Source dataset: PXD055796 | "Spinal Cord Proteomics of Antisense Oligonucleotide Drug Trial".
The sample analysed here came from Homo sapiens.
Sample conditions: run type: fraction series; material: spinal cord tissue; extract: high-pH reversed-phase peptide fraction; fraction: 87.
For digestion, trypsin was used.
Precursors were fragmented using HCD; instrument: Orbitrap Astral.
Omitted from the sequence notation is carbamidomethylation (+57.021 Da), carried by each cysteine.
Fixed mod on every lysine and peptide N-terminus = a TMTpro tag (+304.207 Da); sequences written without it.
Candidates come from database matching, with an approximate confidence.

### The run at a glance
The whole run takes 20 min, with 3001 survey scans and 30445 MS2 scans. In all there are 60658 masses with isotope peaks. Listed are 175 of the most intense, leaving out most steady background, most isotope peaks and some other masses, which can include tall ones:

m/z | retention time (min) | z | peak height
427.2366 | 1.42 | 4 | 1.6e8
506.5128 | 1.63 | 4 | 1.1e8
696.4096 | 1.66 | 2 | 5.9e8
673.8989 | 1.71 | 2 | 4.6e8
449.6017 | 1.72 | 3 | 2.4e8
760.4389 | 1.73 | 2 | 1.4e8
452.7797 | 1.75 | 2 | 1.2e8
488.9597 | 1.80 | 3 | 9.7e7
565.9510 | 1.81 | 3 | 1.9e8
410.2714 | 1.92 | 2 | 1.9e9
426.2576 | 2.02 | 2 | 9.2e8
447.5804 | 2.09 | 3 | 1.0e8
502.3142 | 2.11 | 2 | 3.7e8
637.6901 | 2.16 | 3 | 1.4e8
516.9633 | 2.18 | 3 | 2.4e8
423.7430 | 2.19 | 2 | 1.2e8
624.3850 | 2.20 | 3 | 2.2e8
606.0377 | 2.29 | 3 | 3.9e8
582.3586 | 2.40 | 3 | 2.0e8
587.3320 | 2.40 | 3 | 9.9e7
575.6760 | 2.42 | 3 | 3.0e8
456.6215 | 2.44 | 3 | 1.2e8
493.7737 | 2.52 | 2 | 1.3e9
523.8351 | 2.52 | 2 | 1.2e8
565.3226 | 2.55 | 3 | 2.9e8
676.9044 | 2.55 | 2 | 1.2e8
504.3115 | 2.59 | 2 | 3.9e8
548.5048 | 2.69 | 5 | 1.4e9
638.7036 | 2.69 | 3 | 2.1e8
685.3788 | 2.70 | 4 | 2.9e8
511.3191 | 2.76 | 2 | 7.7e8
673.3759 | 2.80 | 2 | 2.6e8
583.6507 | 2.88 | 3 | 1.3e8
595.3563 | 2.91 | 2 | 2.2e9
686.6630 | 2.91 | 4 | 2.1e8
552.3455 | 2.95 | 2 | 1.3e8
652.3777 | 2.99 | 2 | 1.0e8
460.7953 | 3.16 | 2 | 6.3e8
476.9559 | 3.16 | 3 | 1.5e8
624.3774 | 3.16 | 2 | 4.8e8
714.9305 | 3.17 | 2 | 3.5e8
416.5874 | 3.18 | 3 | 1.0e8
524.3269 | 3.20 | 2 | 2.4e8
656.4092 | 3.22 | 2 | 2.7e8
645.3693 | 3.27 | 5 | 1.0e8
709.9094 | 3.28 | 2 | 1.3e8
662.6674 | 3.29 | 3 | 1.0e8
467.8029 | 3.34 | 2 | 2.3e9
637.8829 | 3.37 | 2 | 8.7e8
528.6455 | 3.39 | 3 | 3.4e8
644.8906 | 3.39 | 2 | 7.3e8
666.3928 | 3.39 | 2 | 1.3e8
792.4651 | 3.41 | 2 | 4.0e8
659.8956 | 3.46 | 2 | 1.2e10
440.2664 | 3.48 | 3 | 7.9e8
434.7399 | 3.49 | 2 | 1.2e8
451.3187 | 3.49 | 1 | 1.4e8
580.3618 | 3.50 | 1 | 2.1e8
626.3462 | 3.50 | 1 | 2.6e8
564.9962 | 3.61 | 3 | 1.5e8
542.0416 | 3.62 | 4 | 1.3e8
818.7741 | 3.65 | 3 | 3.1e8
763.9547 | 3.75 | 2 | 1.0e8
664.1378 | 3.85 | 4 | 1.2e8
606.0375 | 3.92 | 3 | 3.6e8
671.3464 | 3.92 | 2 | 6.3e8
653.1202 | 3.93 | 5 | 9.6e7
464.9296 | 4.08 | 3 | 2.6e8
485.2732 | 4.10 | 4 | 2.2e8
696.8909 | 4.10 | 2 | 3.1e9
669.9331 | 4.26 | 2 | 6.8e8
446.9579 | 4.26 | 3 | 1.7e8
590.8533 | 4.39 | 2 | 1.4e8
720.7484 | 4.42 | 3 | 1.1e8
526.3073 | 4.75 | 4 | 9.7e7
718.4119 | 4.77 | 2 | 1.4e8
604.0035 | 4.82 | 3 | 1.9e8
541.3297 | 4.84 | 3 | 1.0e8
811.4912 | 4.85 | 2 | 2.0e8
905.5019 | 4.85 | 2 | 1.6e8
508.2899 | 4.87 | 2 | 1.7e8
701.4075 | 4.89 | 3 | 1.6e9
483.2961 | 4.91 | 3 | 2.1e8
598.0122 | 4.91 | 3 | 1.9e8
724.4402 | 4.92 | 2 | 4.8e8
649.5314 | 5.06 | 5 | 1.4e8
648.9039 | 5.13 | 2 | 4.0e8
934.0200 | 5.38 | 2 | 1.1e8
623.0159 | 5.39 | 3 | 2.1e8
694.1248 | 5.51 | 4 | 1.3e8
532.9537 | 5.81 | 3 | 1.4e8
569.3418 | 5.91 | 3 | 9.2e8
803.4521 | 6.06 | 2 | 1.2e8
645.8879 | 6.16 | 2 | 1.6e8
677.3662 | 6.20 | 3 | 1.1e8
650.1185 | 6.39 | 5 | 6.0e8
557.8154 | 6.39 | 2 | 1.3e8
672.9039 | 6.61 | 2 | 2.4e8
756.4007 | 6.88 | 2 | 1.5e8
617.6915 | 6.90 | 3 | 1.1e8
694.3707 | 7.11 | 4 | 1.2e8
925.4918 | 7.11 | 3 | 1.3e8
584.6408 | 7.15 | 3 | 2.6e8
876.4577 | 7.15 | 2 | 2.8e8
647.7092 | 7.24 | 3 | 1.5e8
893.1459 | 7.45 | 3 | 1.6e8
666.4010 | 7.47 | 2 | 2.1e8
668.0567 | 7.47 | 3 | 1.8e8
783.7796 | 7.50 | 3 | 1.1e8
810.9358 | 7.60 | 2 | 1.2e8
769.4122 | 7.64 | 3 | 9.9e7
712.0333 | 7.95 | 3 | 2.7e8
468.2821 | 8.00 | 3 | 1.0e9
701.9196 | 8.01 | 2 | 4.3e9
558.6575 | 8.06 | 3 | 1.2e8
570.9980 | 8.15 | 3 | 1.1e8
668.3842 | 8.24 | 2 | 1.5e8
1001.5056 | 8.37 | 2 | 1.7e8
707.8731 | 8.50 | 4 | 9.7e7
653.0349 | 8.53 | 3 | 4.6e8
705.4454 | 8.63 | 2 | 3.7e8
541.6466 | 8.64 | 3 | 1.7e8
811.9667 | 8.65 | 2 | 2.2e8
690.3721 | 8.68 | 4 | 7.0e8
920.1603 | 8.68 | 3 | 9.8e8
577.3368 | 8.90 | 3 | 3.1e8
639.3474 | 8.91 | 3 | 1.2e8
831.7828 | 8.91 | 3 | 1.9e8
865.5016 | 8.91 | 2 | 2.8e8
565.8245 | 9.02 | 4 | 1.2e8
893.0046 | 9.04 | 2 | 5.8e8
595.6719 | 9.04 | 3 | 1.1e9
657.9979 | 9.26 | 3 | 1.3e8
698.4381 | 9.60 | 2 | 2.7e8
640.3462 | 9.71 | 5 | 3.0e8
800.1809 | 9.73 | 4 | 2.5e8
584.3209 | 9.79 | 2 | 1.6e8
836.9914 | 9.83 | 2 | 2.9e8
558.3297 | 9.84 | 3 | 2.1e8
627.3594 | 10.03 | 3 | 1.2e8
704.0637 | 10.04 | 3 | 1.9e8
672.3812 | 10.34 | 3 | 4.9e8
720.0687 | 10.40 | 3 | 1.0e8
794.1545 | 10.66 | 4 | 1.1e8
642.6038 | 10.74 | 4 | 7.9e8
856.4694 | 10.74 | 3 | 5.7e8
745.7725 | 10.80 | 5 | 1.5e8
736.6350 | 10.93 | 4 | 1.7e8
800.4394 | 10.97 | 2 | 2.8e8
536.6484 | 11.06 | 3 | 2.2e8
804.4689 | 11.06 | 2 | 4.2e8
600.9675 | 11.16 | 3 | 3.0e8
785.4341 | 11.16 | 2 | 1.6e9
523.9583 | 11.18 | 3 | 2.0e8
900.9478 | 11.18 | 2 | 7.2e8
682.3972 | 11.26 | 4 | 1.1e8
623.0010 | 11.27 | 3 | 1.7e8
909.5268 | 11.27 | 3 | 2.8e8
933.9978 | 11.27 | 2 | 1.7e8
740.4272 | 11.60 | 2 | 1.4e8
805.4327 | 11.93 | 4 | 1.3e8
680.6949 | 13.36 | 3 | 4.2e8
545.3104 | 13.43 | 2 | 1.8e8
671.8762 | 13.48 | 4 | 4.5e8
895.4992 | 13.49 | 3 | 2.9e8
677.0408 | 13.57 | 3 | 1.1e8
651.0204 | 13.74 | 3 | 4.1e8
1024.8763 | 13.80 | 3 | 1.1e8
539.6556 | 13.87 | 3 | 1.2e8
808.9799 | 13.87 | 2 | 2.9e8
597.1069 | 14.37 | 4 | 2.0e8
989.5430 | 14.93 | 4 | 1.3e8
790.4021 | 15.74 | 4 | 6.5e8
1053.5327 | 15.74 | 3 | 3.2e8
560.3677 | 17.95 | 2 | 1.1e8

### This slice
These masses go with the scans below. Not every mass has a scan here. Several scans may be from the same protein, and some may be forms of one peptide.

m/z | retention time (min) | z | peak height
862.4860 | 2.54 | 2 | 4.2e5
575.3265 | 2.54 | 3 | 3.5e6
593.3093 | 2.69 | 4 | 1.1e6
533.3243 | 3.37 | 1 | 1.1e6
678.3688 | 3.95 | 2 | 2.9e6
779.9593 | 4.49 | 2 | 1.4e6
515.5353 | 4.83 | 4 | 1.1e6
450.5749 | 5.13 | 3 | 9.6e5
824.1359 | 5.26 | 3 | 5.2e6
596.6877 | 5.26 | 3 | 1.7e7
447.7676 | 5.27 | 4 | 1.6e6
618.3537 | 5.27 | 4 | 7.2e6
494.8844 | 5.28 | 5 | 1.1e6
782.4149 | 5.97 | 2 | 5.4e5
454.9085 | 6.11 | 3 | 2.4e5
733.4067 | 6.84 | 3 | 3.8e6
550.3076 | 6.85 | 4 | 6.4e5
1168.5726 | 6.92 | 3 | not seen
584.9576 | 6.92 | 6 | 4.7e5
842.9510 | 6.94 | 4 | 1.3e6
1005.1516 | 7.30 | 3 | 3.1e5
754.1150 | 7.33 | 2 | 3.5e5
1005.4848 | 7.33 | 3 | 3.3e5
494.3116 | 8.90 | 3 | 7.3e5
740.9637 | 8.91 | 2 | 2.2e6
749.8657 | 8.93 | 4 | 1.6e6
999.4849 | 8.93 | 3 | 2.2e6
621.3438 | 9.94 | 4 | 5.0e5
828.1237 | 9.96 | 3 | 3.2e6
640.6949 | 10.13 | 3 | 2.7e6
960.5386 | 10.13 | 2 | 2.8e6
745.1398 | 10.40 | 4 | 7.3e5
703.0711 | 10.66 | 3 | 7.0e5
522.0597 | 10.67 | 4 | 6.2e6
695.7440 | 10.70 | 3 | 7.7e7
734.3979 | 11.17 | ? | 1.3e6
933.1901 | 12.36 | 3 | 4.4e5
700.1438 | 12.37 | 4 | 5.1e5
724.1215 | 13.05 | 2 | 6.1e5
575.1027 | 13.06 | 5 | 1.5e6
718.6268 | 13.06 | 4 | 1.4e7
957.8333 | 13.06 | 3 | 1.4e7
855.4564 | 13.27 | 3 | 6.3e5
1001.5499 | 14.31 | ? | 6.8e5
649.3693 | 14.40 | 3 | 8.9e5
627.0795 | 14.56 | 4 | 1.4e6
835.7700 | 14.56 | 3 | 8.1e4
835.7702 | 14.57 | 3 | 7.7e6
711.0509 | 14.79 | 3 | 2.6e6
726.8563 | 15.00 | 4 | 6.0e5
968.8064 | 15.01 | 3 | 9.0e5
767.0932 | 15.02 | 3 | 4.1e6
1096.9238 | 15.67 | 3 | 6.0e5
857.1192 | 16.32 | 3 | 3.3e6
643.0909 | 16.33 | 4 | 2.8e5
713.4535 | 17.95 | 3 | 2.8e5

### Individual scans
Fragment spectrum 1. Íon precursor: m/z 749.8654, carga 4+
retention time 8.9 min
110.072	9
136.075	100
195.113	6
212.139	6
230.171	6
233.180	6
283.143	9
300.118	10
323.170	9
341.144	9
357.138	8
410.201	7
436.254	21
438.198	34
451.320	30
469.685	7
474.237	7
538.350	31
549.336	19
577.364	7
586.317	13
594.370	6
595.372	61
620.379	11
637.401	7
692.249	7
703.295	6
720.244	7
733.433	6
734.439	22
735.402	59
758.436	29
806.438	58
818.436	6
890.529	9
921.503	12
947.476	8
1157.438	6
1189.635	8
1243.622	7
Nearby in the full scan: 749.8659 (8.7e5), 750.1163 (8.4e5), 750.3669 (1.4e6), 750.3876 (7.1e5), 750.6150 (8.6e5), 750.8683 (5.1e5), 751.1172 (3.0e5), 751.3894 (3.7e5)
Best match: MLADAPPQDPSCCSGALYYGSK 0.99
From: Inter-alpha-trypsin inhibitor heavy chain H2 (ITIH2, P19823)
Identified fragments:
ion	m/z
immonium Y	136.08
PP internal	195.11
DPS internal	300.12
PPQ internal	323.17
PQD internal	341.14
b1	436.25
PPQD internal	438.20
y1	451.32
y2	538.35
b2	549.34
y3-H2O	577.36
y3	595.37
b3	620.38
b4	735.40
y4	758.44
b5	806.44
y5	921.50
b9	1243.62

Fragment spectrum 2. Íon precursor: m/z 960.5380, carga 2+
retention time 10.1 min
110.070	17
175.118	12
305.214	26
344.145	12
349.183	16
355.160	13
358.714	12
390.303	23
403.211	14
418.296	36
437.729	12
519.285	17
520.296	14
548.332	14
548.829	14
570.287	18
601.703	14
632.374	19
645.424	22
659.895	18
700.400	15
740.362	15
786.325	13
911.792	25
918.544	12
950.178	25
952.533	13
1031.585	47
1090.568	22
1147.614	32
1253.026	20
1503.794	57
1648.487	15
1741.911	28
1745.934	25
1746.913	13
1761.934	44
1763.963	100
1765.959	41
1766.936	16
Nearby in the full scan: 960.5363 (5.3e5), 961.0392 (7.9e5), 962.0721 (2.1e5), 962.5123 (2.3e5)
Best match: ILNEDNSVVLGISSR 0.99
From: Cytoplasmic dynein 1 heavy chain 1 (DYNC1H1, Q14204)
Identified fragments:
ion	m/z
y1	175.12
cleaved tag	305.21
y3	349.18
a1	390.30
b1	418.30
y5	519.29
y6	632.37
b3	645.42
y10	1031.59
b7	1090.57
b14	1745.93

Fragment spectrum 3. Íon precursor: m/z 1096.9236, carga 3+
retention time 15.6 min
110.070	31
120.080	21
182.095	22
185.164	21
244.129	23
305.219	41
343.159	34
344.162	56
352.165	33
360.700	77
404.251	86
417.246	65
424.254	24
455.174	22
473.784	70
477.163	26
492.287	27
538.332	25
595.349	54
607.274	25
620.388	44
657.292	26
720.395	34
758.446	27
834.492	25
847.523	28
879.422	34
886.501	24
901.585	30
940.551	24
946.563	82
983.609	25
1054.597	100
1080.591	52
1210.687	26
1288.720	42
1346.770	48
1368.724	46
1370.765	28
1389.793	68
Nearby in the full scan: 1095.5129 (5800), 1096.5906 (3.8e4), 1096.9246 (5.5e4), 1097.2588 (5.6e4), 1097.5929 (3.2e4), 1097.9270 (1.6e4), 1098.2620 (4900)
Best match: FGNPLLVQDVESYDPVLNPVLN(deam)REVR isolated at M+1 0.45 or FGNPLLVQDVESYDPVLN(deam)PVLNREVR isolated at M+1 0.15
From: Cytoplasmic dynein 1 heavy chain 1 (DYNC1H1, Q14204), if the peptide is right
Identified fragments (first sequence):
ion	m/z
immonium F	120.08
VQD internal	343.16
PVLN internal	424.25
y8++	492.29
a3	595.35
b4	720.40
y7	886.50
b6	946.56
y9-NH3	1080.59
y10	1210.69
b9	1288.72
b10-NH3	1370.77
y12-NH3	1389.79

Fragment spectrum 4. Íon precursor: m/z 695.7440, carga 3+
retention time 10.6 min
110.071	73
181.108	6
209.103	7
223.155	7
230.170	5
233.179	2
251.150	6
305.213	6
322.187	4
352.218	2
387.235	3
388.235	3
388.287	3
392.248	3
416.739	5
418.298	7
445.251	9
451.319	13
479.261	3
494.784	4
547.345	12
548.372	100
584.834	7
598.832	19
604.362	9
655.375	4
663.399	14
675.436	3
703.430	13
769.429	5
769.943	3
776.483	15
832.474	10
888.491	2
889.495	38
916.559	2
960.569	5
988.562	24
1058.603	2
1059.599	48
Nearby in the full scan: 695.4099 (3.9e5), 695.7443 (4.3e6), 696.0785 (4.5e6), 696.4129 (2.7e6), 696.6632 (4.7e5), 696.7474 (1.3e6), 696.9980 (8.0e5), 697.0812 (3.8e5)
Best match: LEGVEGVAHIIDPK 0.99
From: Cytoplasmic dynein 1 heavy chain 1 (DYNC1H1, Q14204)
Identified fragments:
ion	m/z
immonium H	110.07
AH-CO internal	181.11
AH internal	209.10
HI-CO internal	223.16
HI internal	251.15
cleaved tag	305.21
AHI internal	322.19
b1	418.30
y1	451.32
HIID internal	479.26
b2	547.35
y2	548.37
b9++	598.83
b3	604.36
b10++	655.38
y3	663.40
a4	675.44
b4	703.43
b12++	769.43
y12++	769.94
y4	776.48
b5	832.47
b6	889.50
a7	960.57
b7	988.56
b8	1059.60

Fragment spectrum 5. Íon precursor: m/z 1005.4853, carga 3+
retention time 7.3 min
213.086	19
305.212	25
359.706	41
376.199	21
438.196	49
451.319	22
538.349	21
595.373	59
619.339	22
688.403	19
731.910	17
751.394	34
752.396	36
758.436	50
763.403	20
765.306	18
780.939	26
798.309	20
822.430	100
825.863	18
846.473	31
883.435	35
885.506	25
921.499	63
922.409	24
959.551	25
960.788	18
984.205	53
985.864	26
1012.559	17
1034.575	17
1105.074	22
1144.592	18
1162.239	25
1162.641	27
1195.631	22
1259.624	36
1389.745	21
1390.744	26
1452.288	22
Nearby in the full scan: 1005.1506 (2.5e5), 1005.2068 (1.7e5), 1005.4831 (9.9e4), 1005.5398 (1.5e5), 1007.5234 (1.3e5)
Best match: M(ox)LADAPPQDPSCCSGALYYGSK isolated at M+2 0.99
From: Inter-alpha-trypsin inhibitor heavy chain H2 (ITIH2, P19823)
Identified fragments:
ion	m/z
cleaved tag	305.21
PPQD internal	438.20
y1	451.32
y2	538.35
y3	595.37
b4	751.39
b4 M+1	752.40
y4	758.44
b5	822.43
y5	921.50
y6	1034.58
b8	1144.59
y8	1162.64
b9-CH4SO	1195.63
b9	1259.62

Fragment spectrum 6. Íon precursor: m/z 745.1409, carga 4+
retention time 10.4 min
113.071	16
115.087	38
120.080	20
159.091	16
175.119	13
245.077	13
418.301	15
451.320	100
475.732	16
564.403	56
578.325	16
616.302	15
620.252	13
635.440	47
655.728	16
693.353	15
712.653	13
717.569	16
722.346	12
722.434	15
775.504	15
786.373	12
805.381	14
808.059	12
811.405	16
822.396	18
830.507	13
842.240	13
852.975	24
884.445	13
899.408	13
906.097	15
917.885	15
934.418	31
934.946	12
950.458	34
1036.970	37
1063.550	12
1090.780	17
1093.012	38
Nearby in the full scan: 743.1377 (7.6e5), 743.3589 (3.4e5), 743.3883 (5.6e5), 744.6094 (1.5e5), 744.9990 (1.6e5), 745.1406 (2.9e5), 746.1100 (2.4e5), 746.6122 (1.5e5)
Best match: LCDEQLSSQ(deam)SHYDFGLRALK isolated at M+1 0.45 or LCDEQLSSQSHYDFGLRALK isolated at M+2 0.40
Either deamidation, or the instrument picked a heavier isotope.
From: Cytoplasmic dynein 1 heavy chain 1 (DYNC1H1, Q14204)
Identified fragments (first sequence):
ion	m/z
immonium F	120.08
DE internal	245.08
b1	418.30
y1	451.32
y2	564.40
b2	578.33
y3	635.44
b3	693.35
b4	822.40
b5	950.46
b15++	1036.97
b6	1063.55

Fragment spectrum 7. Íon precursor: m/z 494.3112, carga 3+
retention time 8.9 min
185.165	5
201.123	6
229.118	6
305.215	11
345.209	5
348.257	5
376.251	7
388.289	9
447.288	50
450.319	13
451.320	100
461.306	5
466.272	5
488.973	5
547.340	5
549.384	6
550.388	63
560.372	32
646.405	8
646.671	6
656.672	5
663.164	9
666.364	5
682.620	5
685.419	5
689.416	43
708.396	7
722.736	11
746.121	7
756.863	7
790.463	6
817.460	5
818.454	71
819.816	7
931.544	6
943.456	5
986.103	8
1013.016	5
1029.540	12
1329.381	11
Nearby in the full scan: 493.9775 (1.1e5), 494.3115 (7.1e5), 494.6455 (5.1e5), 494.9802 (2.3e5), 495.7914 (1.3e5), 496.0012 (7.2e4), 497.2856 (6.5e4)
Best match: AALEELVK 0.99
From: Histidine--tRNA ligase, cytoplasmic (HARS1, P12081)
Identified fragments:
ion	m/z
cleaved tag	305.22
a1	348.26
b1	376.25
b2	447.29
y1	451.32
y2	550.39
b3	560.37
b4	689.42
a5	790.46
b5	818.45
b6	931.54

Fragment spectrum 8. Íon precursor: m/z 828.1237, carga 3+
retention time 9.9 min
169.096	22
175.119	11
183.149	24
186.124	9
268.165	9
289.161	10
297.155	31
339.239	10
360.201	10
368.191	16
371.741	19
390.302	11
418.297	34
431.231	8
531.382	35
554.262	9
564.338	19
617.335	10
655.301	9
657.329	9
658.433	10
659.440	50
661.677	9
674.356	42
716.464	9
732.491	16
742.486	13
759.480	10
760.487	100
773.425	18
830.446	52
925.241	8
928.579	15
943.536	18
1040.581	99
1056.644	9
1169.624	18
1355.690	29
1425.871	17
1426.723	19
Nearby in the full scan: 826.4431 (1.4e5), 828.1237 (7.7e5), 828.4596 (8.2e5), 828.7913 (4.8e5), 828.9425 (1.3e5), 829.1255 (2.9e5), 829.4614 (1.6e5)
Best match: LLQTPAQAGEEPLGVGSVAAGGR 0.99
From: Histidine--tRNA ligase, cytoplasmic (HARS1, P12081)
Identified fragments:
ion	m/z
PA internal	169.10
y1	175.12
PLG internal	268.17
y3	289.16
PAQ internal	297.16
y4	360.20
PAQA internal	368.19
a1	390.30
b1	418.30
y5	431.23
b2	531.38
y7	617.34
y8-NH3	657.33
b3	659.44
y8	674.36
a4	732.49
b4	760.49
y9	773.43
y10	830.45
b6	928.58
y11	943.54
y12	1040.58
b7	1056.64
y13	1169.62
y15	1355.69
y16	1426.72

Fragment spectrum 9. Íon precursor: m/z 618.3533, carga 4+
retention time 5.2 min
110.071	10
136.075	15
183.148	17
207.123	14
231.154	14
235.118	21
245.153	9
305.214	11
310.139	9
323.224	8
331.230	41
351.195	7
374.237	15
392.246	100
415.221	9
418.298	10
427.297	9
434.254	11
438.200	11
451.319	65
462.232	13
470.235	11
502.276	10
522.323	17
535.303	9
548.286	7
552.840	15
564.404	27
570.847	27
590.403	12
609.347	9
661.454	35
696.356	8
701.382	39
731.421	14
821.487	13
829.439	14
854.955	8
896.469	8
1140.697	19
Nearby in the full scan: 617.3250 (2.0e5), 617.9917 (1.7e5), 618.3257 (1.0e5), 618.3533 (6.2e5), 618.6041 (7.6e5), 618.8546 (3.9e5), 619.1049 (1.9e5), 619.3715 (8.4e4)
Best match: SPPDQPAVPHPPPSTPIK 0.99
From: Alpha-adducin (ADD1, P35611)
Identified fragments:
ion	m/z
immonium H	110.07
PH-CO internal	207.12
PH internal	235.12
cleaved tag	305.21
PPD internal	310.14
y3++	331.23
b1	392.25
PPDQ internal	438.20
y1	451.32
PAVPH internal	502.28
y7++	522.32
y2	564.40
y8++	570.85
y3	661.45
b4	701.38
y13++	821.49
b5	829.44
b14++	854.96
b15-H2O++	896.47
y8	1140.70

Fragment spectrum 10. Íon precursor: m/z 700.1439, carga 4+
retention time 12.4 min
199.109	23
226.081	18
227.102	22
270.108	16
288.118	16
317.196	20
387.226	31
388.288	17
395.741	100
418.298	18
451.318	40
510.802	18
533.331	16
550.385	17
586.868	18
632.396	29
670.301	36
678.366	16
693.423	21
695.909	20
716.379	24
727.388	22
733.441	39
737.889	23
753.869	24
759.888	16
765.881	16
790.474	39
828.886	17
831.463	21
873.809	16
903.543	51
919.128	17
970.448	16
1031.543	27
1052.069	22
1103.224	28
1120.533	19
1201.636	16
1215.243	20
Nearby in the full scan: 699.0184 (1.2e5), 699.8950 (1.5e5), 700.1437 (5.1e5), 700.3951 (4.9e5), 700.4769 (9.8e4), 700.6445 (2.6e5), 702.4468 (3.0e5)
Best match: LDVTLGPVPEIGGSEAPAPQNK 0.90
From: Probable rRNA-processing protein EBP2 (EBNA1BP2, Q99848)
Identified fragments:
ion	m/z
SEA-H2O internal	270.11
SEA internal	288.12
y4-NH3++	387.23
y4++	395.74
b1	418.30
y1	451.32
b2	533.33
b3	632.40
y3	693.42
b4	733.44
y4	790.47
b6	903.54

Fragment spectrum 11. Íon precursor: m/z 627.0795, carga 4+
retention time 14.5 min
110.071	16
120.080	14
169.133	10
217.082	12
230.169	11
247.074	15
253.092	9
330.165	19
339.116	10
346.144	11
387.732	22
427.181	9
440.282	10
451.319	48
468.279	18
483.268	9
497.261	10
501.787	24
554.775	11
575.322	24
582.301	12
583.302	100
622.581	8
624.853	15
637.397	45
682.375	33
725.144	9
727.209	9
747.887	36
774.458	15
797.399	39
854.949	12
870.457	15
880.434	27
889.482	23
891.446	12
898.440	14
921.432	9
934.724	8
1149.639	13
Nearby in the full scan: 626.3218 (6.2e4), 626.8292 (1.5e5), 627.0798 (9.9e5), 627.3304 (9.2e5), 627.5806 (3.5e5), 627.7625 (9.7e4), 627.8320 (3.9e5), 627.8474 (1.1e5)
Best match: YDVDTLDMVFLDHWK 0.99
From: Catechol O-methyltransferase (COMT, P21964)
Identified fragments:
ion	m/z
immonium H	110.07
immonium F	120.08
DT internal	217.08
DM internal	247.07
DH internal	253.09
DTL internal	330.17
DMV internal	346.14
y3++	387.73
a1	440.28
y1	451.32
b1	468.28
y5++	501.79
y6++	575.32
b2	583.30
prec-H2O++++	622.58
y7++	624.85
y2	637.40
b3	682.38
y9++	747.89
y3	774.46
b4	797.40
y11++	854.95
b5-H2O	880.43
y4	889.48
b5	898.44
y6	1149.64

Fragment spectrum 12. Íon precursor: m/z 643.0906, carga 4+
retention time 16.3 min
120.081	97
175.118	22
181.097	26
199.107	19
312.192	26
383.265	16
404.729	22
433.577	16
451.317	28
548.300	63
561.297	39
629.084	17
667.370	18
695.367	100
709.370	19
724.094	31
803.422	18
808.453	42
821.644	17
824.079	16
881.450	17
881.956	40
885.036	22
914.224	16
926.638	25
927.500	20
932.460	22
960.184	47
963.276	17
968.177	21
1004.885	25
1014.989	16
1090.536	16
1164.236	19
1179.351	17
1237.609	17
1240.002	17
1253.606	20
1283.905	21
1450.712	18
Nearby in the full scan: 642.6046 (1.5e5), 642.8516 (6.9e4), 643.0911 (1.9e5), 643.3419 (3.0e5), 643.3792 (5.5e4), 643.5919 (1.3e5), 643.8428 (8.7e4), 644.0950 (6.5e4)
Best match: ENFIPTIVNFSAEEISDAIR 0.99
From: Cytoplasmic dynein 1 heavy chain 1 (DYNC1H1, Q14204)
Identified fragments:
ion	m/z
immonium F	120.08
y1	175.12
PT-H2O internal	181.10
PT internal	199.11
IPT internal	312.19
b2	548.30
y5	561.30
a3	667.37
b3	695.37
y7	803.42
b4	808.45
y16++	881.45
y8	932.46
y10	1090.54
y11	1237.61
y13	1450.71

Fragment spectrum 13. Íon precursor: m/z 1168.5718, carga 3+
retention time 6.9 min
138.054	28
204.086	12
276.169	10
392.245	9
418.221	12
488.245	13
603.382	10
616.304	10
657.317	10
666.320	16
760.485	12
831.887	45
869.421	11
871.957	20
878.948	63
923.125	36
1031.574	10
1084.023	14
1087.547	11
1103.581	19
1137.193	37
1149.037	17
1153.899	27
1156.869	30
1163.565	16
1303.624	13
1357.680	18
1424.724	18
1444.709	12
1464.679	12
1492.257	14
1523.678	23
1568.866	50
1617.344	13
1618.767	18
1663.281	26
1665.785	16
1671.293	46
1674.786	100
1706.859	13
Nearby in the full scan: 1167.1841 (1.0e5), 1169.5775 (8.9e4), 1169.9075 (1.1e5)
Best match: RDHCQWGSPFSVIEYECKPNETR 0.90
From: CB1 cannabinoid receptor-interacting protein 1 (CNRIP1, Q96F85)
Identified fragments:
ion	m/z
y2	276.17
y5	616.30
b8-H2O++	657.32
b8++	666.32
b11++	831.89
y6-NH3	1031.57
b15++	1084.02
b18++	1444.71
y21++	1464.68

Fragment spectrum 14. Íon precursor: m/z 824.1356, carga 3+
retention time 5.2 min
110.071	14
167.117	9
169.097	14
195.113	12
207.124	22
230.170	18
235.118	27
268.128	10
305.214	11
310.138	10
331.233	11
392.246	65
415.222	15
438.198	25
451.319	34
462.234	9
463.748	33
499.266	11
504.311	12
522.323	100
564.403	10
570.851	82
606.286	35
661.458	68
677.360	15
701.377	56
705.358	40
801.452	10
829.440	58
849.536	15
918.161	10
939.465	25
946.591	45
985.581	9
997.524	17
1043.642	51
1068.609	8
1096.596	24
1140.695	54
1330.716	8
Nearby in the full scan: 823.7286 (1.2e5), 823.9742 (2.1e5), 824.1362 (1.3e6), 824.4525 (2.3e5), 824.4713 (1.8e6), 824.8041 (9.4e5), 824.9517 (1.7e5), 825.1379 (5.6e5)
Same neutral mass as scan 9, in a different charge state and at about the same time. Shared peaks include that scan's b5, y1, y2, y3, y3++, y7++, y8 and y8++.
Best match: SPPDQPAVPHPPPSTPIK 0.99
From: Alpha-adducin (ADD1, P35611)
Identified fragments:
ion	m/z
immonium H	110.07
PP-CO internal	167.12
PA internal	169.10
PP internal	195.11
PH-CO internal	207.12
PH internal	235.12
cleaved tag	305.21
PPD internal	310.14
y3++	331.23
b1	392.25
PPDQ internal	438.20
y1	451.32
y7++	522.32
y2	564.40
y8++	570.85
PPDQPA internal	606.29
y3	661.46
b4	701.38
b5	829.44
y5	849.54
y6	946.59
b7	997.52
y7	1043.64
b8	1096.60
y8	1140.70
b10	1330.72

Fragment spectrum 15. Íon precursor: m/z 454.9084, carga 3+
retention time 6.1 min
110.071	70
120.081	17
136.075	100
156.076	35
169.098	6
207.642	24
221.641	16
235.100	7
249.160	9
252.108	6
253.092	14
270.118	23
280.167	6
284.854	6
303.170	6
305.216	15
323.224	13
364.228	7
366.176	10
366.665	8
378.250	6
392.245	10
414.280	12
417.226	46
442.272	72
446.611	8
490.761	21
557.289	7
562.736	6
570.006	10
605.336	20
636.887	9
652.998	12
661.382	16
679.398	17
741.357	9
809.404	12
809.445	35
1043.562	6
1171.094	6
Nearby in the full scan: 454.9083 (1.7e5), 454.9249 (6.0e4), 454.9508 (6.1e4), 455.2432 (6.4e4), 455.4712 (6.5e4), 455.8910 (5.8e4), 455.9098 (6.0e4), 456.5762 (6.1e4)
Best match: HYLDFINH 0.99
From: Cytoplasmic dynein 1 heavy chain 1 (DYNC1H1, Q14204)
Identified fragments:
ion	m/z
immonium H	110.07
immonium F	120.08
immonium Y	136.08
y1	156.08
b1++	221.64
y2-H2O	252.11
y2-NH3	253.09
y2	270.12
b2++	303.17
cleaved tag	305.22
y3-NH3	366.18
a1	414.28
b4++	417.23
b1	442.27
b5++	490.76
b2	605.34
y6-NH3	741.36

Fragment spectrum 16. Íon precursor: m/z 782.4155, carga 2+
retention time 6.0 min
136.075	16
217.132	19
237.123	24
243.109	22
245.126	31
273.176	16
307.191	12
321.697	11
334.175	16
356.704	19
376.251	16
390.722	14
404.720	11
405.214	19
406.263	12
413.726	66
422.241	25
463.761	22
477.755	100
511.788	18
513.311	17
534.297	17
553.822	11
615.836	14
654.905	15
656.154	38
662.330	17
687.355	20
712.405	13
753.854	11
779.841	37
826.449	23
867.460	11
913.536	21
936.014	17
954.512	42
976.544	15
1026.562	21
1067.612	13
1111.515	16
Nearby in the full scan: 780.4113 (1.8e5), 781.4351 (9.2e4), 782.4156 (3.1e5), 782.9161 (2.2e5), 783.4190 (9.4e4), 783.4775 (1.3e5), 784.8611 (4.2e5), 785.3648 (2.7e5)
Best match: AHQANQLYPFA 0.99
From: Cytoplasmic dynein 1 heavy chain 1 (DYNC1H1, Q14204)
Identified fragments:
ion	m/z
immonium Y	136.08
PF-CO internal	217.13
y2	237.12
NQ internal	243.11
PF internal	245.13
y3	334.18
b1	376.25
b5-H2O++	404.72
b5-NH3++	405.21
b5++	413.73
b6++	477.76
b2	513.31
b7++	534.30
b8++	615.84
b4	712.41
b5	826.45
b6	954.51
b7	1067.61

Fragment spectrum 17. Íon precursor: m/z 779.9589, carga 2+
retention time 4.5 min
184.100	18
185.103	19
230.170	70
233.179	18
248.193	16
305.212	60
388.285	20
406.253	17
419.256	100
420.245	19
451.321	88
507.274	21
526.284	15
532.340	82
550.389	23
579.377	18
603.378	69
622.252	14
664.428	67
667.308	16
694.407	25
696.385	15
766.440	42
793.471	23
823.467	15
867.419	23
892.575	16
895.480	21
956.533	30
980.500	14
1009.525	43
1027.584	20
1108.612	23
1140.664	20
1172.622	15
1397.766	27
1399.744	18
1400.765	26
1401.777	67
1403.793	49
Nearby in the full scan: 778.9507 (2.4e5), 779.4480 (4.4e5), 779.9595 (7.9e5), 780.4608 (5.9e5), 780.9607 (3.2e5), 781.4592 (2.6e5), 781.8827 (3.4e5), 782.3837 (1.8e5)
Best match: NLAYENVK 0.99
From: Cytoplasmic dynein 1 heavy chain 1 (DYNC1H1, Q14204)
Identified fragments:
ion	m/z
cleaved tag	305.21
b1	419.26
y1	451.32
b2	532.34
y2	550.39
b3	603.38
y3	664.43
b4	766.44
y4	793.47
b5	895.48
y5	956.53
b6	1009.53
y6	1027.58
y7	1140.66

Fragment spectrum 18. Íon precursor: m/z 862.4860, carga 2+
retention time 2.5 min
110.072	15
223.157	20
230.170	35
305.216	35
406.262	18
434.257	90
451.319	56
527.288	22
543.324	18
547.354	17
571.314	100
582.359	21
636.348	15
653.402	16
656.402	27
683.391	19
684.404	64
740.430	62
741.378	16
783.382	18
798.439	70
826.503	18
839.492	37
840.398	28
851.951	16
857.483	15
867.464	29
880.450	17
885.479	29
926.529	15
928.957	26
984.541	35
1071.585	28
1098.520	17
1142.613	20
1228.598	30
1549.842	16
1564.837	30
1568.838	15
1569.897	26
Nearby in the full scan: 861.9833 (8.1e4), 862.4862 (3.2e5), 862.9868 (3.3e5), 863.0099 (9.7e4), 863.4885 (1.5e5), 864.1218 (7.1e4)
Best match: EHINSVSAMK 0.99
From: Cytoplasmic dynein 1 heavy chain 1 (DYNC1H1, Q14204)
Identified fragments:
ion	m/z
immonium H	110.07
cleaved tag	305.22
a1	406.26
b1	434.26
y1	451.32
b7-H2O++	527.29
a2	543.32
b2	571.31
y2	582.36
y3	653.40
a3	656.40
b3	684.40
y4	740.43
b4	798.44
y5	839.49
a5	857.48
b5-H2O	867.46
b5	885.48
y6	926.53
b6	984.54
b7	1071.59
b8	1142.61

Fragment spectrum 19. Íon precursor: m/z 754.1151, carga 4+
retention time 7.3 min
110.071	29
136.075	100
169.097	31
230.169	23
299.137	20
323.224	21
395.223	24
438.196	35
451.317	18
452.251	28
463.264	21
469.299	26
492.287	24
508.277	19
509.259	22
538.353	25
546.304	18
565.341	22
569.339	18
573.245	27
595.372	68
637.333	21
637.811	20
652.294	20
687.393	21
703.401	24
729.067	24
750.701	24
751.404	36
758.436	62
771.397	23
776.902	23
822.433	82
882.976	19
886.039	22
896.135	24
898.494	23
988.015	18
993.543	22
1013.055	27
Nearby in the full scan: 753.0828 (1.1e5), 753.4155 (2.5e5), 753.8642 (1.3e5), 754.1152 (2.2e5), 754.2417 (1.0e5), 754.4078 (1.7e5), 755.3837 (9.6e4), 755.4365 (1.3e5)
Best match: M(ox)LADAPPQDPSCCSGALYYGSK isolated at M+1 0.90
From: Inter-alpha-trypsin inhibitor heavy chain H2 (ITIH2, P19823)
Identified fragments:
ion	m/z
immonium Y	136.08
PPQD internal	438.20
y1	451.32
b1	452.25
y2	538.35
b2	565.34
y3	595.37
b4	751.40
y4	758.44
b5	822.43

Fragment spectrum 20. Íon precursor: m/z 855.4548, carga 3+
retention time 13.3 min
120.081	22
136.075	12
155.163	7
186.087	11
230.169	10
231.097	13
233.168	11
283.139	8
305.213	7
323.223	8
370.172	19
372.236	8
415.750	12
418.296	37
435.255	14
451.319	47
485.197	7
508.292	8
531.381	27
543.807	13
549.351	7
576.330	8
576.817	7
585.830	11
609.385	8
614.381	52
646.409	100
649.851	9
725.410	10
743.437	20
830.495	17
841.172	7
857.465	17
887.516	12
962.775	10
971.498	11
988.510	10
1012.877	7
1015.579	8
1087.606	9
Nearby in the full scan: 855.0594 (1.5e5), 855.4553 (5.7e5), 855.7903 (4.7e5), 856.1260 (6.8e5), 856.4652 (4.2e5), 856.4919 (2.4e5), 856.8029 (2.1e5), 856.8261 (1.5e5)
Best match: IIDPSGQATEFIMNEYK 0.99
From: Cytoplasmic dynein 1 heavy chain 1 (DYNC1H1, Q14204)
Identified fragments:
ion	m/z
immonium F	120.08
immonium Y	136.08
GQ internal	186.09
TE internal	231.10
cleaved tag	305.21
PSGQ internal	370.17
b1	418.30
y1	451.32
b2	531.38
y2	614.38
b3	646.41
y3-H2O	725.41
b5	830.50
y4	857.47
b6	887.52
y5	988.51
b7	1015.58

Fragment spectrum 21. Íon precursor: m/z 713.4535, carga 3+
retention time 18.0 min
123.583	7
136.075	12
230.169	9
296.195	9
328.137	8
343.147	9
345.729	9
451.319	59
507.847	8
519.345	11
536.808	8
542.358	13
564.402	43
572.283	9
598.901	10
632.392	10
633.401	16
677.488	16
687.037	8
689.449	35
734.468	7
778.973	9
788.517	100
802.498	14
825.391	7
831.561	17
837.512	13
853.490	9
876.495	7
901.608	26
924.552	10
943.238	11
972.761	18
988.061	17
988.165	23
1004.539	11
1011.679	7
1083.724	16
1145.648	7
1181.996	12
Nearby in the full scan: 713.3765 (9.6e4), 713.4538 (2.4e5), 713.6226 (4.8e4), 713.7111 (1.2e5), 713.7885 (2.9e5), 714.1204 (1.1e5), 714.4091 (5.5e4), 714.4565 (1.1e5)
Best match: TLLGVILSISCLLK 0.99
From: Ubiquitin conjugation factor E4 A (UBE4A, Q14139)
Identified fragments:
ion	m/z
y1	451.32
b2	519.35
y2	564.40
y3	677.49
b4	689.45
b5	788.52
y4	837.51
b6	901.61
y5	924.55

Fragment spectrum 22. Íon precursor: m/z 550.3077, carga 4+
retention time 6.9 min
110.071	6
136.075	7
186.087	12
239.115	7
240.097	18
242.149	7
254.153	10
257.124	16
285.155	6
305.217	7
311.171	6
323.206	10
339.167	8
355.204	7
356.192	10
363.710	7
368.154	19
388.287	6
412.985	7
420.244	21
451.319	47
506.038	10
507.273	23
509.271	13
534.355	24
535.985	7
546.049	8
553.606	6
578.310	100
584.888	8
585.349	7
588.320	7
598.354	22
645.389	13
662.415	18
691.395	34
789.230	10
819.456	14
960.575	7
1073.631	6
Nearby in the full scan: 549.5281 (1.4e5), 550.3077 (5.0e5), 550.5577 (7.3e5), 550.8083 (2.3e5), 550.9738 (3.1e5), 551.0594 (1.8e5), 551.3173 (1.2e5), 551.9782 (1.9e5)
Best match: DSAIQQQVANLQM(ox)K 0.99
From: Cytoplasmic dynein 1 heavy chain 1 (DYNC1H1, Q14204)
Identified fragments:
ion	m/z
AN internal	186.09
IQ internal	242.15
QQ internal	257.12
VAN internal	285.16
cleaved tag	305.22
QQV internal	356.19
y3++	363.71
b1	420.24
y1	451.32
b2	507.27
y2-CH4SO	534.36
prec-NH3++++	546.05
b3	578.31
y2	598.35
y3-CH4SO	662.42
b4	691.40
b5	819.46
y6-CH4SO	960.58

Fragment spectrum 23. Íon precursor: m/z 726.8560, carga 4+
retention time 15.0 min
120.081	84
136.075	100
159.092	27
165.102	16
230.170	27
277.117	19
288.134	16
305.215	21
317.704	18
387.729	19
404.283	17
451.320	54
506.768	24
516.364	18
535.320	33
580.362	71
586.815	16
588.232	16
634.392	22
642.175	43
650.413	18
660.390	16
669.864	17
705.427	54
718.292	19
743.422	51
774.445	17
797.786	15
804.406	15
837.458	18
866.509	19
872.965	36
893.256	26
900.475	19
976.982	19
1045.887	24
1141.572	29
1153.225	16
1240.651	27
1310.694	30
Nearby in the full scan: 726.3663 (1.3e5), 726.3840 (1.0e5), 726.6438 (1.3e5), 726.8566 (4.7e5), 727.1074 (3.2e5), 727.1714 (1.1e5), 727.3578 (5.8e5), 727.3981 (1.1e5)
Best match: VMVACFEVFQTWDDEYEK 0.99
From: Cytoplasmic dynein 1 heavy chain 1 (DYNC1H1, Q14204)
Identified fragments:
ion	m/z
immonium F	120.08
immonium Y	136.08
immonium W	159.09
FE internal	277.12
TW internal	288.13
cleaved tag	305.22
b1	404.28
y1	451.32
b2	535.32
y2	580.36
b3	634.39
b4	705.43
y3	743.42
b7	1141.57
b8	1240.65

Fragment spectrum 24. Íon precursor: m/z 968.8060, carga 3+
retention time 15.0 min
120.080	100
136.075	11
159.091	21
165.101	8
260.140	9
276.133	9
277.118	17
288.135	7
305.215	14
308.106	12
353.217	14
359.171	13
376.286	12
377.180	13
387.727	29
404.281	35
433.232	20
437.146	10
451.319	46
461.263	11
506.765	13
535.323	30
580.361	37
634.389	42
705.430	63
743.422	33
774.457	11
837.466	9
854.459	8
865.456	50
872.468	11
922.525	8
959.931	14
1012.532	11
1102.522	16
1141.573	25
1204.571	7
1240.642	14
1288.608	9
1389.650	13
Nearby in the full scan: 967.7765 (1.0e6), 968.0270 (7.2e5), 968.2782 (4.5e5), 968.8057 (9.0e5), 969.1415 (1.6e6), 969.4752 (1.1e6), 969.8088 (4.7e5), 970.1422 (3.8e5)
Same neutral mass as scan 23, in a different charge state and at about the same time. The peaks in common include that scan's b2, b3, b4, b7, b8, y1, y2 and y3.
Best match: VMVACFEVFQTWDDEYEK 0.99
From: Cytoplasmic dynein 1 heavy chain 1 (DYNC1H1, Q14204)
Identified fragments:
ion	m/z
immonium F	120.08
immonium Y	136.08
immonium W	159.09
TW-CO internal	260.14
FQ internal	276.13
FE internal	277.12
TW internal	288.14
cleaved tag	305.22
CF internal	308.11
FQT-H2O internal	359.17
a1	376.29
FQT internal	377.18
b1	404.28
CFE internal	437.15
y1	451.32
b2	535.32
y2	580.36
b3	634.39
b4	705.43
y3	743.42
a5	837.47
y4-H2O	854.46
b5	865.46
y4	872.47
b6	1012.53
y6	1102.52
b7	1141.57
b8	1240.64
y7	1288.61
y8	1389.65

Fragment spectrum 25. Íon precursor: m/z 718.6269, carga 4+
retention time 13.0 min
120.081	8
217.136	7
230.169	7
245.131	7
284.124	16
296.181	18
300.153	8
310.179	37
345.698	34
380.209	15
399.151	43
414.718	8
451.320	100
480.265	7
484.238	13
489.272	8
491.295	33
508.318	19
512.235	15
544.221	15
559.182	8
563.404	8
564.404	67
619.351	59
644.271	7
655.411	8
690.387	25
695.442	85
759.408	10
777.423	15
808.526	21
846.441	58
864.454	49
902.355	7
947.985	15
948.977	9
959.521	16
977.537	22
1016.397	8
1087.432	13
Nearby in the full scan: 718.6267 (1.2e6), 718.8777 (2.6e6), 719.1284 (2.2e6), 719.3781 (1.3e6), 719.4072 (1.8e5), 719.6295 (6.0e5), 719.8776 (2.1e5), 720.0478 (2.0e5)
Best match: WQASSLPADDLCTENAIMLK 0.99
From: Cytoplasmic dynein 1 heavy chain 1 (DYNC1H1, Q14204)
Identified fragments:
ion	m/z
IM-CO internal	217.14
IM internal	245.13
PAD internal	284.12
PADD internal	399.15
y1	451.32
b1	491.30
PADDL internal	512.24
y2	564.40
b2	619.35
b3	690.39
y3	695.44
b4-H2O	759.41
b4	777.42
y4	808.53
b5-H2O	846.44
b5	864.45
y14++	947.99
b6-H2O	959.52
b6	977.54

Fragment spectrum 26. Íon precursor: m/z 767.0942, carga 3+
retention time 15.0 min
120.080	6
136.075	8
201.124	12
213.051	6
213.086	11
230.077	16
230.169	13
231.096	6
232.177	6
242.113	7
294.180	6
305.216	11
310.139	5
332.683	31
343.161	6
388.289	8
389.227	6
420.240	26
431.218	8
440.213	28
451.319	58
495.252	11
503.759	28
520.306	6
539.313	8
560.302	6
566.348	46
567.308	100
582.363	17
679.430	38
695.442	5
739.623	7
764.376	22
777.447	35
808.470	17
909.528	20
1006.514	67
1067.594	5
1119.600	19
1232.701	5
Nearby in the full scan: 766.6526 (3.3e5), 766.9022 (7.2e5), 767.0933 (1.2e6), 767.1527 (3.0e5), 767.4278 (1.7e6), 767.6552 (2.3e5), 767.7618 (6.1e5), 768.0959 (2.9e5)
Best match: DFPLNDLLSATELDK 0.99
From: Cytoplasmic dynein 1 heavy chain 1 (DYNC1H1, Q14204)
Identified fragments:
ion	m/z
immonium F	120.08
LS internal	201.12
TE-H2O internal	213.09
ND internal	230.08
TE internal	231.10
cleaved tag	305.22
LND internal	343.16
b1	420.24
PLND internal	440.21
y1	451.32
a2	539.31
y2	566.35
b2	567.31
y3	679.43
b4	777.45
y4	808.47
y5	909.53
b6	1006.51
y7	1067.59
b7	1119.60

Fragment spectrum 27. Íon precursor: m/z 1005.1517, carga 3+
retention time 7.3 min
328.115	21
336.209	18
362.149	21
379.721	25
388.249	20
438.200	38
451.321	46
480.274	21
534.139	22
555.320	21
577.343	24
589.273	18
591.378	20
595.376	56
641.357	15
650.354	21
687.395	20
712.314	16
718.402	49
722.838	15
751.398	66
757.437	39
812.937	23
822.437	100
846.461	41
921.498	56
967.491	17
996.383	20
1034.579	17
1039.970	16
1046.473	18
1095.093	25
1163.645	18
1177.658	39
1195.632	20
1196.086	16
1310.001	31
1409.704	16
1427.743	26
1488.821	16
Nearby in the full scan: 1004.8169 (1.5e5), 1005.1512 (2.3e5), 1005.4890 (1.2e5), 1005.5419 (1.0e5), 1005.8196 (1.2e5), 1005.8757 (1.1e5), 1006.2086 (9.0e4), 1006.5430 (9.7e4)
Best match: M(ox)LADAPPQDPSCCSGALYYGSK isolated at M+1 0.90
From: Inter-alpha-trypsin inhibitor heavy chain H2 (ITIH2, P19823)
Identified fragments:
ion	m/z
y4++	379.72
PPQD internal	438.20
y1	451.32
y3	595.38
b4-CH4SO	687.40
b4	751.40
b5	822.44
y5	921.50
y6	1034.58
b9-CH4SO	1195.63
y10	1409.70

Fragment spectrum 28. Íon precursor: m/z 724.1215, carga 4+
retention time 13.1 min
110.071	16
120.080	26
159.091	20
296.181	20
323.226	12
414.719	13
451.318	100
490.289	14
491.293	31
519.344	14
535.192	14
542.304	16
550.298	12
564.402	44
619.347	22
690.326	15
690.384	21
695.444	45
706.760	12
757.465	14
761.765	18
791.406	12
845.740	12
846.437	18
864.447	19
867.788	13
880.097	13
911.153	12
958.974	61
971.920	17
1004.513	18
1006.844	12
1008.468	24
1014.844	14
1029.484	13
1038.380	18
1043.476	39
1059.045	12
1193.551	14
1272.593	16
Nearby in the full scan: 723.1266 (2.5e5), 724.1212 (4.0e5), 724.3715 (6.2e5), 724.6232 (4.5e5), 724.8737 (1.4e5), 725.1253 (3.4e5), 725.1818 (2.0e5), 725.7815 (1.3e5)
Best match: WQASSLPADDLCTENAIMLK with a sodium ion in place of a proton (+21.982 Da) (unlocalised) 0.40
From: Cytoplasmic dynein 1 heavy chain 1 (DYNC1H1, Q14204), if the peptide is right
Identified fragments:
ion	m/z
immonium W	159.09
y1	451.32
b1	491.29
y2	564.40
b2	619.35
b3	690.38
y3	695.44
b5-H2O	846.44
b5	864.45
y14++	958.97
y16++	1059.05

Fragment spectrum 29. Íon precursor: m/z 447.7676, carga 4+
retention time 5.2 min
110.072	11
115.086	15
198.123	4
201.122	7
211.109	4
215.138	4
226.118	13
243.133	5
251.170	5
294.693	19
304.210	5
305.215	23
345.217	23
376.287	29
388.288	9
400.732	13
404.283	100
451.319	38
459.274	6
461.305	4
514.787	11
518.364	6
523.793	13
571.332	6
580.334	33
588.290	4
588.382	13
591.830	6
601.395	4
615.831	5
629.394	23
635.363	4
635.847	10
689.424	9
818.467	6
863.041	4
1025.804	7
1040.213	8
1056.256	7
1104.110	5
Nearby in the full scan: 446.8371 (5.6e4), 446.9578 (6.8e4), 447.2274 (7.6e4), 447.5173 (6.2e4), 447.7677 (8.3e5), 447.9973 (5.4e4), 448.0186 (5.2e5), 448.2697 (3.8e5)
Best match: VPQIEVETHK 0.99
From: Cytoplasmic dynein 1 heavy chain 1 (DYNC1H1, Q14204)
Identified fragments:
ion	m/z
immonium H	110.07
PQ-CO internal	198.12
IE-CO internal	215.14
PQ internal	226.12
IE internal	243.13
y2++	294.69
cleaved tag	305.22
y3++	345.22
a1	376.29
y4-H2O++	400.73
b1	404.28
y1	451.32
y5++	459.27
y6-H2O++	514.79
y6++	523.79
y7-H2O++	571.33
y7++	580.33
y2	588.38
a3	601.40
b3	629.39
y8-H2O++	635.36
y8-NH3++	635.85
y3	689.42
y4	818.47

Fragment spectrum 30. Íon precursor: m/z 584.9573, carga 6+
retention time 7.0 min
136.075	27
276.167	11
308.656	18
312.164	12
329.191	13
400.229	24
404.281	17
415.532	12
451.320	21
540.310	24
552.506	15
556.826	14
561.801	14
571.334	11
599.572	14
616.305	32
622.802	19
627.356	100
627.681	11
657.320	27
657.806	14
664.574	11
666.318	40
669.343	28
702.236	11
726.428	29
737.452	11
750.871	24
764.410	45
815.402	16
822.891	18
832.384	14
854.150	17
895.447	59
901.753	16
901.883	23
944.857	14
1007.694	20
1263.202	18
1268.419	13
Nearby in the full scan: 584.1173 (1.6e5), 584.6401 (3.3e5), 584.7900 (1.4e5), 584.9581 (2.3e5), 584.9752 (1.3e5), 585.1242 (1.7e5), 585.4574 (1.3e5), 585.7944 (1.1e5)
Best match: RDHCQWGSPFSVIEYECKPNETR isolated at M+1 0.85
From: CB1 cannabinoid receptor-interacting protein 1 (CNRIP1, Q96F85)
Identified fragments:
ion	m/z
immonium Y	136.08
y2	276.17
y5++	308.66
b7+++	415.53
y5	616.31
b7++	622.80
b8-H2O++	657.32
b8-NH3++	657.81
b8++	666.32
y8++	669.34
y9++	750.87
y10++	815.40
b11-H2O++	822.89

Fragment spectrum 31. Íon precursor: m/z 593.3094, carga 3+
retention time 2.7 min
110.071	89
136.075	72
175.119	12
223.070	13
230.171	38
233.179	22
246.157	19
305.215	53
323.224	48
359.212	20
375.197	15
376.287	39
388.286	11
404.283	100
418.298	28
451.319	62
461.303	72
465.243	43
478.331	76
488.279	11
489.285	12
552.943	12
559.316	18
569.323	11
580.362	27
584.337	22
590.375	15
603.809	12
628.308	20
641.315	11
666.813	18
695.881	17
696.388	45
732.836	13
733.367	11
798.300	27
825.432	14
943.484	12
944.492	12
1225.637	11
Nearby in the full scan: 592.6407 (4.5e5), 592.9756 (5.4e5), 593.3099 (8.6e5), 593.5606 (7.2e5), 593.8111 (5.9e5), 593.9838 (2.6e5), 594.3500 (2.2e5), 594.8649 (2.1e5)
Best match: CYLTM(ox)TQALEAR isolated at M+1 0.70
From: Cytoplasmic dynein 1 heavy chain 1 (DYNC1H1, Q14204), if the peptide is right
Identified fragments:
ion	m/z
immonium Y	136.08
y1	175.12
y2	246.16
cleaved tag	305.22
y3	375.20
b1	465.24
y4	488.28
y5	559.32
b2	628.31

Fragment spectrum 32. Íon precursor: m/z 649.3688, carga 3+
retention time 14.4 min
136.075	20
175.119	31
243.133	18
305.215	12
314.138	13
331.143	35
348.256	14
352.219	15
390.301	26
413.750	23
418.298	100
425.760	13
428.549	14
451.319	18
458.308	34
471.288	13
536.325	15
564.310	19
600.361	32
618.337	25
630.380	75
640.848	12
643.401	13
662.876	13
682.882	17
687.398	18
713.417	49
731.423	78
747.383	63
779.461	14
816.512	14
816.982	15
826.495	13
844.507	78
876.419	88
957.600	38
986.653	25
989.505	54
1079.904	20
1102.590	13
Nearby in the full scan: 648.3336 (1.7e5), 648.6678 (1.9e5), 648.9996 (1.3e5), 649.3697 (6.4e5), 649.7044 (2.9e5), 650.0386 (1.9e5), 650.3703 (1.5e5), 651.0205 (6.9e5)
Best match: LPDTLLLEECGLLR 0.99
From: Catechol O-methyltransferase (COMT, P21964)
Identified fragments:
ion	m/z
y1	175.12
LE internal	243.13
cleaved tag	305.22
CGL internal	331.14
a1	390.30
b1	418.30
y4	458.31
y5	618.34
b3	630.38
b4-H2O	713.42
b4	731.42
y6	747.38
a5	816.51
b5-H2O	826.50
b5	844.51
y7	876.42
b6	957.60
y8	989.51
y9	1102.59

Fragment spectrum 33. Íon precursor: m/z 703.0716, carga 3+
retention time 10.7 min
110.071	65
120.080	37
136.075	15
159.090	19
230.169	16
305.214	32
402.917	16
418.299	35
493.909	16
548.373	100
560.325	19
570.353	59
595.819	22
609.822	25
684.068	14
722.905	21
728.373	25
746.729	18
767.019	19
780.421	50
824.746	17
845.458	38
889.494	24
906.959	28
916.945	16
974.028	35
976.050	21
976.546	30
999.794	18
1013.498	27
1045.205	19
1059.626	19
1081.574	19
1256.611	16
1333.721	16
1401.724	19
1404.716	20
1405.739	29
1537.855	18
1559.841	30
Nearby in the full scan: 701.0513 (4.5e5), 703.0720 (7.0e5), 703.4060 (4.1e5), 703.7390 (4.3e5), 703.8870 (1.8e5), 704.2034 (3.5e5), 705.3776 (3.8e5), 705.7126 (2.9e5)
Best match: no reliable match

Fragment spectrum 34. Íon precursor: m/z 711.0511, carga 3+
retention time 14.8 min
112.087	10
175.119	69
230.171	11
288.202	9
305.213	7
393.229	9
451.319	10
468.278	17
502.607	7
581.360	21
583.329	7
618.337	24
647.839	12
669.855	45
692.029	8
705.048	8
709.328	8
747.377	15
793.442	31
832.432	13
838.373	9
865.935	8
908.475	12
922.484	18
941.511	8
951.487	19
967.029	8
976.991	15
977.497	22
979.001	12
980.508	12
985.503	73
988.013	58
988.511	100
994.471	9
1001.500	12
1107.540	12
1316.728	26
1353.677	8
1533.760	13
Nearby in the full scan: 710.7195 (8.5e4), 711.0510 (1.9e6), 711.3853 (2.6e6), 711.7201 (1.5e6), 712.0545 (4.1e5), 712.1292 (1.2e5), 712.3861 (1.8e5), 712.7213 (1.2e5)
Against scan 32, the neutral mass is about 185.05 Da heavier. Shared peaks include that scan's y1, y5 and y6.
Best match: YLPDTLLLEECGLLR with a sodium ion in place of a proton (+21.982 Da); the site is not settled 0.90
From: Catechol O-methyltransferase (COMT, P21964)
Identified fragments:
ion	m/z
immonium R-NH3	112.09
y1	175.12
y2	288.20
cleaved tag	305.21
b1	468.28
b2	581.36
y5	618.34
y11++	669.86
prec-H2O+++	705.05
y6	747.38
b4	793.44
y14++	832.43
y9-NH3	1107.54
y13-NH3	1533.76

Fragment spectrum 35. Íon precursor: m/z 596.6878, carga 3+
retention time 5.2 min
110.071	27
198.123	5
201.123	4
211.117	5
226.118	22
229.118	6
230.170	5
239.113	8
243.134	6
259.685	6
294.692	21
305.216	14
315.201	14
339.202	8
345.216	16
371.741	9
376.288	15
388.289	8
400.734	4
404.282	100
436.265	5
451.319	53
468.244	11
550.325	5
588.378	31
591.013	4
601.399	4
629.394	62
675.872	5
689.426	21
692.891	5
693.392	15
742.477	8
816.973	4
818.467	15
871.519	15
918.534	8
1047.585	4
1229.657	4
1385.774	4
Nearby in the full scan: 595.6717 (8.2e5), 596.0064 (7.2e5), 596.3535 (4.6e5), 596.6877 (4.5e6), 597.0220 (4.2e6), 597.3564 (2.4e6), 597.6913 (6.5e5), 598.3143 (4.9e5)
The same neutral mass as scan 29, at another charge and at about the same time. The peaks in common include scan 29's b1, b3, y1, y2, y2++, y3, y3++ and y4.
Best match: VPQIEVETHK 0.99
From: Cytoplasmic dynein 1 heavy chain 1 (DYNC1H1, Q14204)
Identified fragments:
ion	m/z
immonium H	110.07
PQ-CO internal	198.12
EV-CO internal	201.12
TH-CO internal	211.12
PQ internal	226.12
EV internal	229.12
TH internal	239.11
IE internal	243.13
y2++	294.69
cleaved tag	305.22
PQI internal	339.20
y3++	345.22
a1	376.29
y4-H2O++	400.73
b1	404.28
y1	451.32
PQIE internal	468.24
y2	588.38
prec-NH3+++	591.01
a3	601.40
b3	629.39
y3	689.43
y9++	692.89
b4	742.48
y4	818.47
b5	871.52

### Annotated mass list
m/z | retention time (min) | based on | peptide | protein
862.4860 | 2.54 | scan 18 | EHINSVSAMK | DYNC1H1
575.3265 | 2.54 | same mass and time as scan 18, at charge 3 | EHINSVSAMK | DYNC1H1
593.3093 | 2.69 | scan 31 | CYLTM(ox)TQALEAR isolated at M+1 (uncertain) | DYNC1H1, if the peptide is right
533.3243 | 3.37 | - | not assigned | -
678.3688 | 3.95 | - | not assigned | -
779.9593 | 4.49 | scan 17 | NLAYENVK | DYNC1H1
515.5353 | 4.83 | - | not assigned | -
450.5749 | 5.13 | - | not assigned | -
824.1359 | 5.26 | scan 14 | SPPDQPAVPHPPPSTPIK | ADD1
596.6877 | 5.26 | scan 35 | VPQIEVETHK | DYNC1H1
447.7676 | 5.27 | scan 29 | VPQIEVETHK | DYNC1H1
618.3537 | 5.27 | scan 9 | SPPDQPAVPHPPPSTPIK | ADD1
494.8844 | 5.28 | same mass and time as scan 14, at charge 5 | SPPDQPAVPHPPPSTPIK | ADD1
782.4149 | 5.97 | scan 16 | AHQANQLYPFA | DYNC1H1
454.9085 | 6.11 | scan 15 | HYLDFINH | DYNC1H1
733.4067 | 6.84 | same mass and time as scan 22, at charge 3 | DSAIQQQVANLQM(ox)K | DYNC1H1
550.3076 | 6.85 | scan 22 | DSAIQQQVANLQM(ox)K | DYNC1H1
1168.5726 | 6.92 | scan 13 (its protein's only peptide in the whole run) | RDHCQWGSPFSVIEYECKPNETR | CNRIP1 (rests on one peptide)
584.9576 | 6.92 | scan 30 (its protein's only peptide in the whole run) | RDHCQWGSPFSVIEYECKPNETR isolated at M+1 | CNRIP1 (rests on one peptide)
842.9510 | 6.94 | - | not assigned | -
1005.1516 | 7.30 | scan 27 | M(ox)LADAPPQDPSCCSGALYYGSK isolated at M+1 | ITIH2
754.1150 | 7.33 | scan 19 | M(ox)LADAPPQDPSCCSGALYYGSK isolated at M+1 | ITIH2
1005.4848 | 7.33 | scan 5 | M(ox)LADAPPQDPSCCSGALYYGSK isolated at M+2 | ITIH2
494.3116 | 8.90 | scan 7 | AALEELVK | HARS1
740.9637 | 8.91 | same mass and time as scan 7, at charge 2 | AALEELVK | HARS1
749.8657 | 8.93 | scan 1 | MLADAPPQDPSCCSGALYYGSK | ITIH2
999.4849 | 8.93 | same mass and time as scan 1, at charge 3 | MLADAPPQDPSCCSGALYYGSK | ITIH2
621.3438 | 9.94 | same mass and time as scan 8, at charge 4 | LLQTPAQAGEEPLGVGSVAAGGR | HARS1
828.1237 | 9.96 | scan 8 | LLQTPAQAGEEPLGVGSVAAGGR | HARS1
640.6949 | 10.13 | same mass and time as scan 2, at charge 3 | ILNEDNSVVLGISSR | DYNC1H1
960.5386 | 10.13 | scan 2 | ILNEDNSVVLGISSR | DYNC1H1
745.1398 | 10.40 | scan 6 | LCDEQLSSQ(deam)SHYDFGLRALK isolated at M+1 (uncertain) | DYNC1H1
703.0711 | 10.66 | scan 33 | not assigned | -
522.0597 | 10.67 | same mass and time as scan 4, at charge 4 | LEGVEGVAHIIDPK | DYNC1H1
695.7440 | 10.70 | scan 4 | LEGVEGVAHIIDPK | DYNC1H1
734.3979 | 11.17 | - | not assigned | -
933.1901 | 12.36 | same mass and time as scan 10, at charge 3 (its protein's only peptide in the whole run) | LDVTLGPVPEIGGSEAPAPQNK | EBNA1BP2 (rests on one peptide)
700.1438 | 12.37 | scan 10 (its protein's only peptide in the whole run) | LDVTLGPVPEIGGSEAPAPQNK | EBNA1BP2 (rests on one peptide)
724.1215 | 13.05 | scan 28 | WQASSLPADDLCTENAIMLK + a sodium ion in place of a proton (+21.982 Da) (site open) (only a guess) | DYNC1H1, if the peptide is right
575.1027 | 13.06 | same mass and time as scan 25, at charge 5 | WQASSLPADDLCTENAIMLK | DYNC1H1
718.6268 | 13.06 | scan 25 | WQASSLPADDLCTENAIMLK | DYNC1H1
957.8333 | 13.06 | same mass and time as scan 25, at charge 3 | WQASSLPADDLCTENAIMLK | DYNC1H1
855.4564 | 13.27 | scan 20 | IIDPSGQATEFIMNEYK | DYNC1H1
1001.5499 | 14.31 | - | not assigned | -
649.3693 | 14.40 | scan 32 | LPDTLLLEECGLLR | COMT
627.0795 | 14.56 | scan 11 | YDVDTLDMVFLDHWK | COMT
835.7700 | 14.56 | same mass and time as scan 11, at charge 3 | YDVDTLDMVFLDHWK | COMT
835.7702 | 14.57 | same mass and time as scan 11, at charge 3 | YDVDTLDMVFLDHWK | COMT
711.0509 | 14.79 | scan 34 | YLPDTLLLEECGLLR plus a sodium ion in place of a proton (+21.982 Da), site not determined | COMT
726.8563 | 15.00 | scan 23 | VMVACFEVFQTWDDEYEK | DYNC1H1
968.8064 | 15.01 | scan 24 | VMVACFEVFQTWDDEYEK | DYNC1H1
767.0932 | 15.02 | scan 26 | DFPLNDLLSATELDK | DYNC1H1
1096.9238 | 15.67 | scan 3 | FGNPLLVQDVESYDPVLNPVLN(deam)REVR isolated at M+1 (only a guess) | DYNC1H1, if the peptide is right
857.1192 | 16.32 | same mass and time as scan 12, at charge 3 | ENFIPTIVNFSAEEISDAIR | DYNC1H1
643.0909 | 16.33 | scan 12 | ENFIPTIVNFSAEEISDAIR | DYNC1H1
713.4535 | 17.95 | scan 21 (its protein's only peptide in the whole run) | TLLGVILSISCLLK | UBE4A (rests on one peptide)

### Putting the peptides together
- Scans 2, 4, 6, 12, 15, 16, 17, 18, 20, 22, 23, 24, 25, 26, 29 and 35: 14 peptides of Cytoplasmic dynein 1 heavy chain 1 (DYNC1H1, Q14204). These scans cover residues 338-352, 412-429, 524-531, 768-778, 1229-1242, 1499-1508, 1665-1679, 2075-2094, 2244-2257, 2552-2561, 3175-3182, 3345-3364, 3562-3581 and 3589-3605 of its 4646 residues. Scans 3, 28 and 31 may belong here too.
- Scans 7 and 8: 2 peptides of Histidine--tRNA ligase, cytoplasmic (HARS1, P12081). These scans cover residues 5-12 and 340-362 of its 509 residues.
- Scans 11, 32 and 34: 3 peptides of Catechol O-methyltransferase (COMT, P21964). These scans cover residues 180-194 and 197-211 of its 271 residues.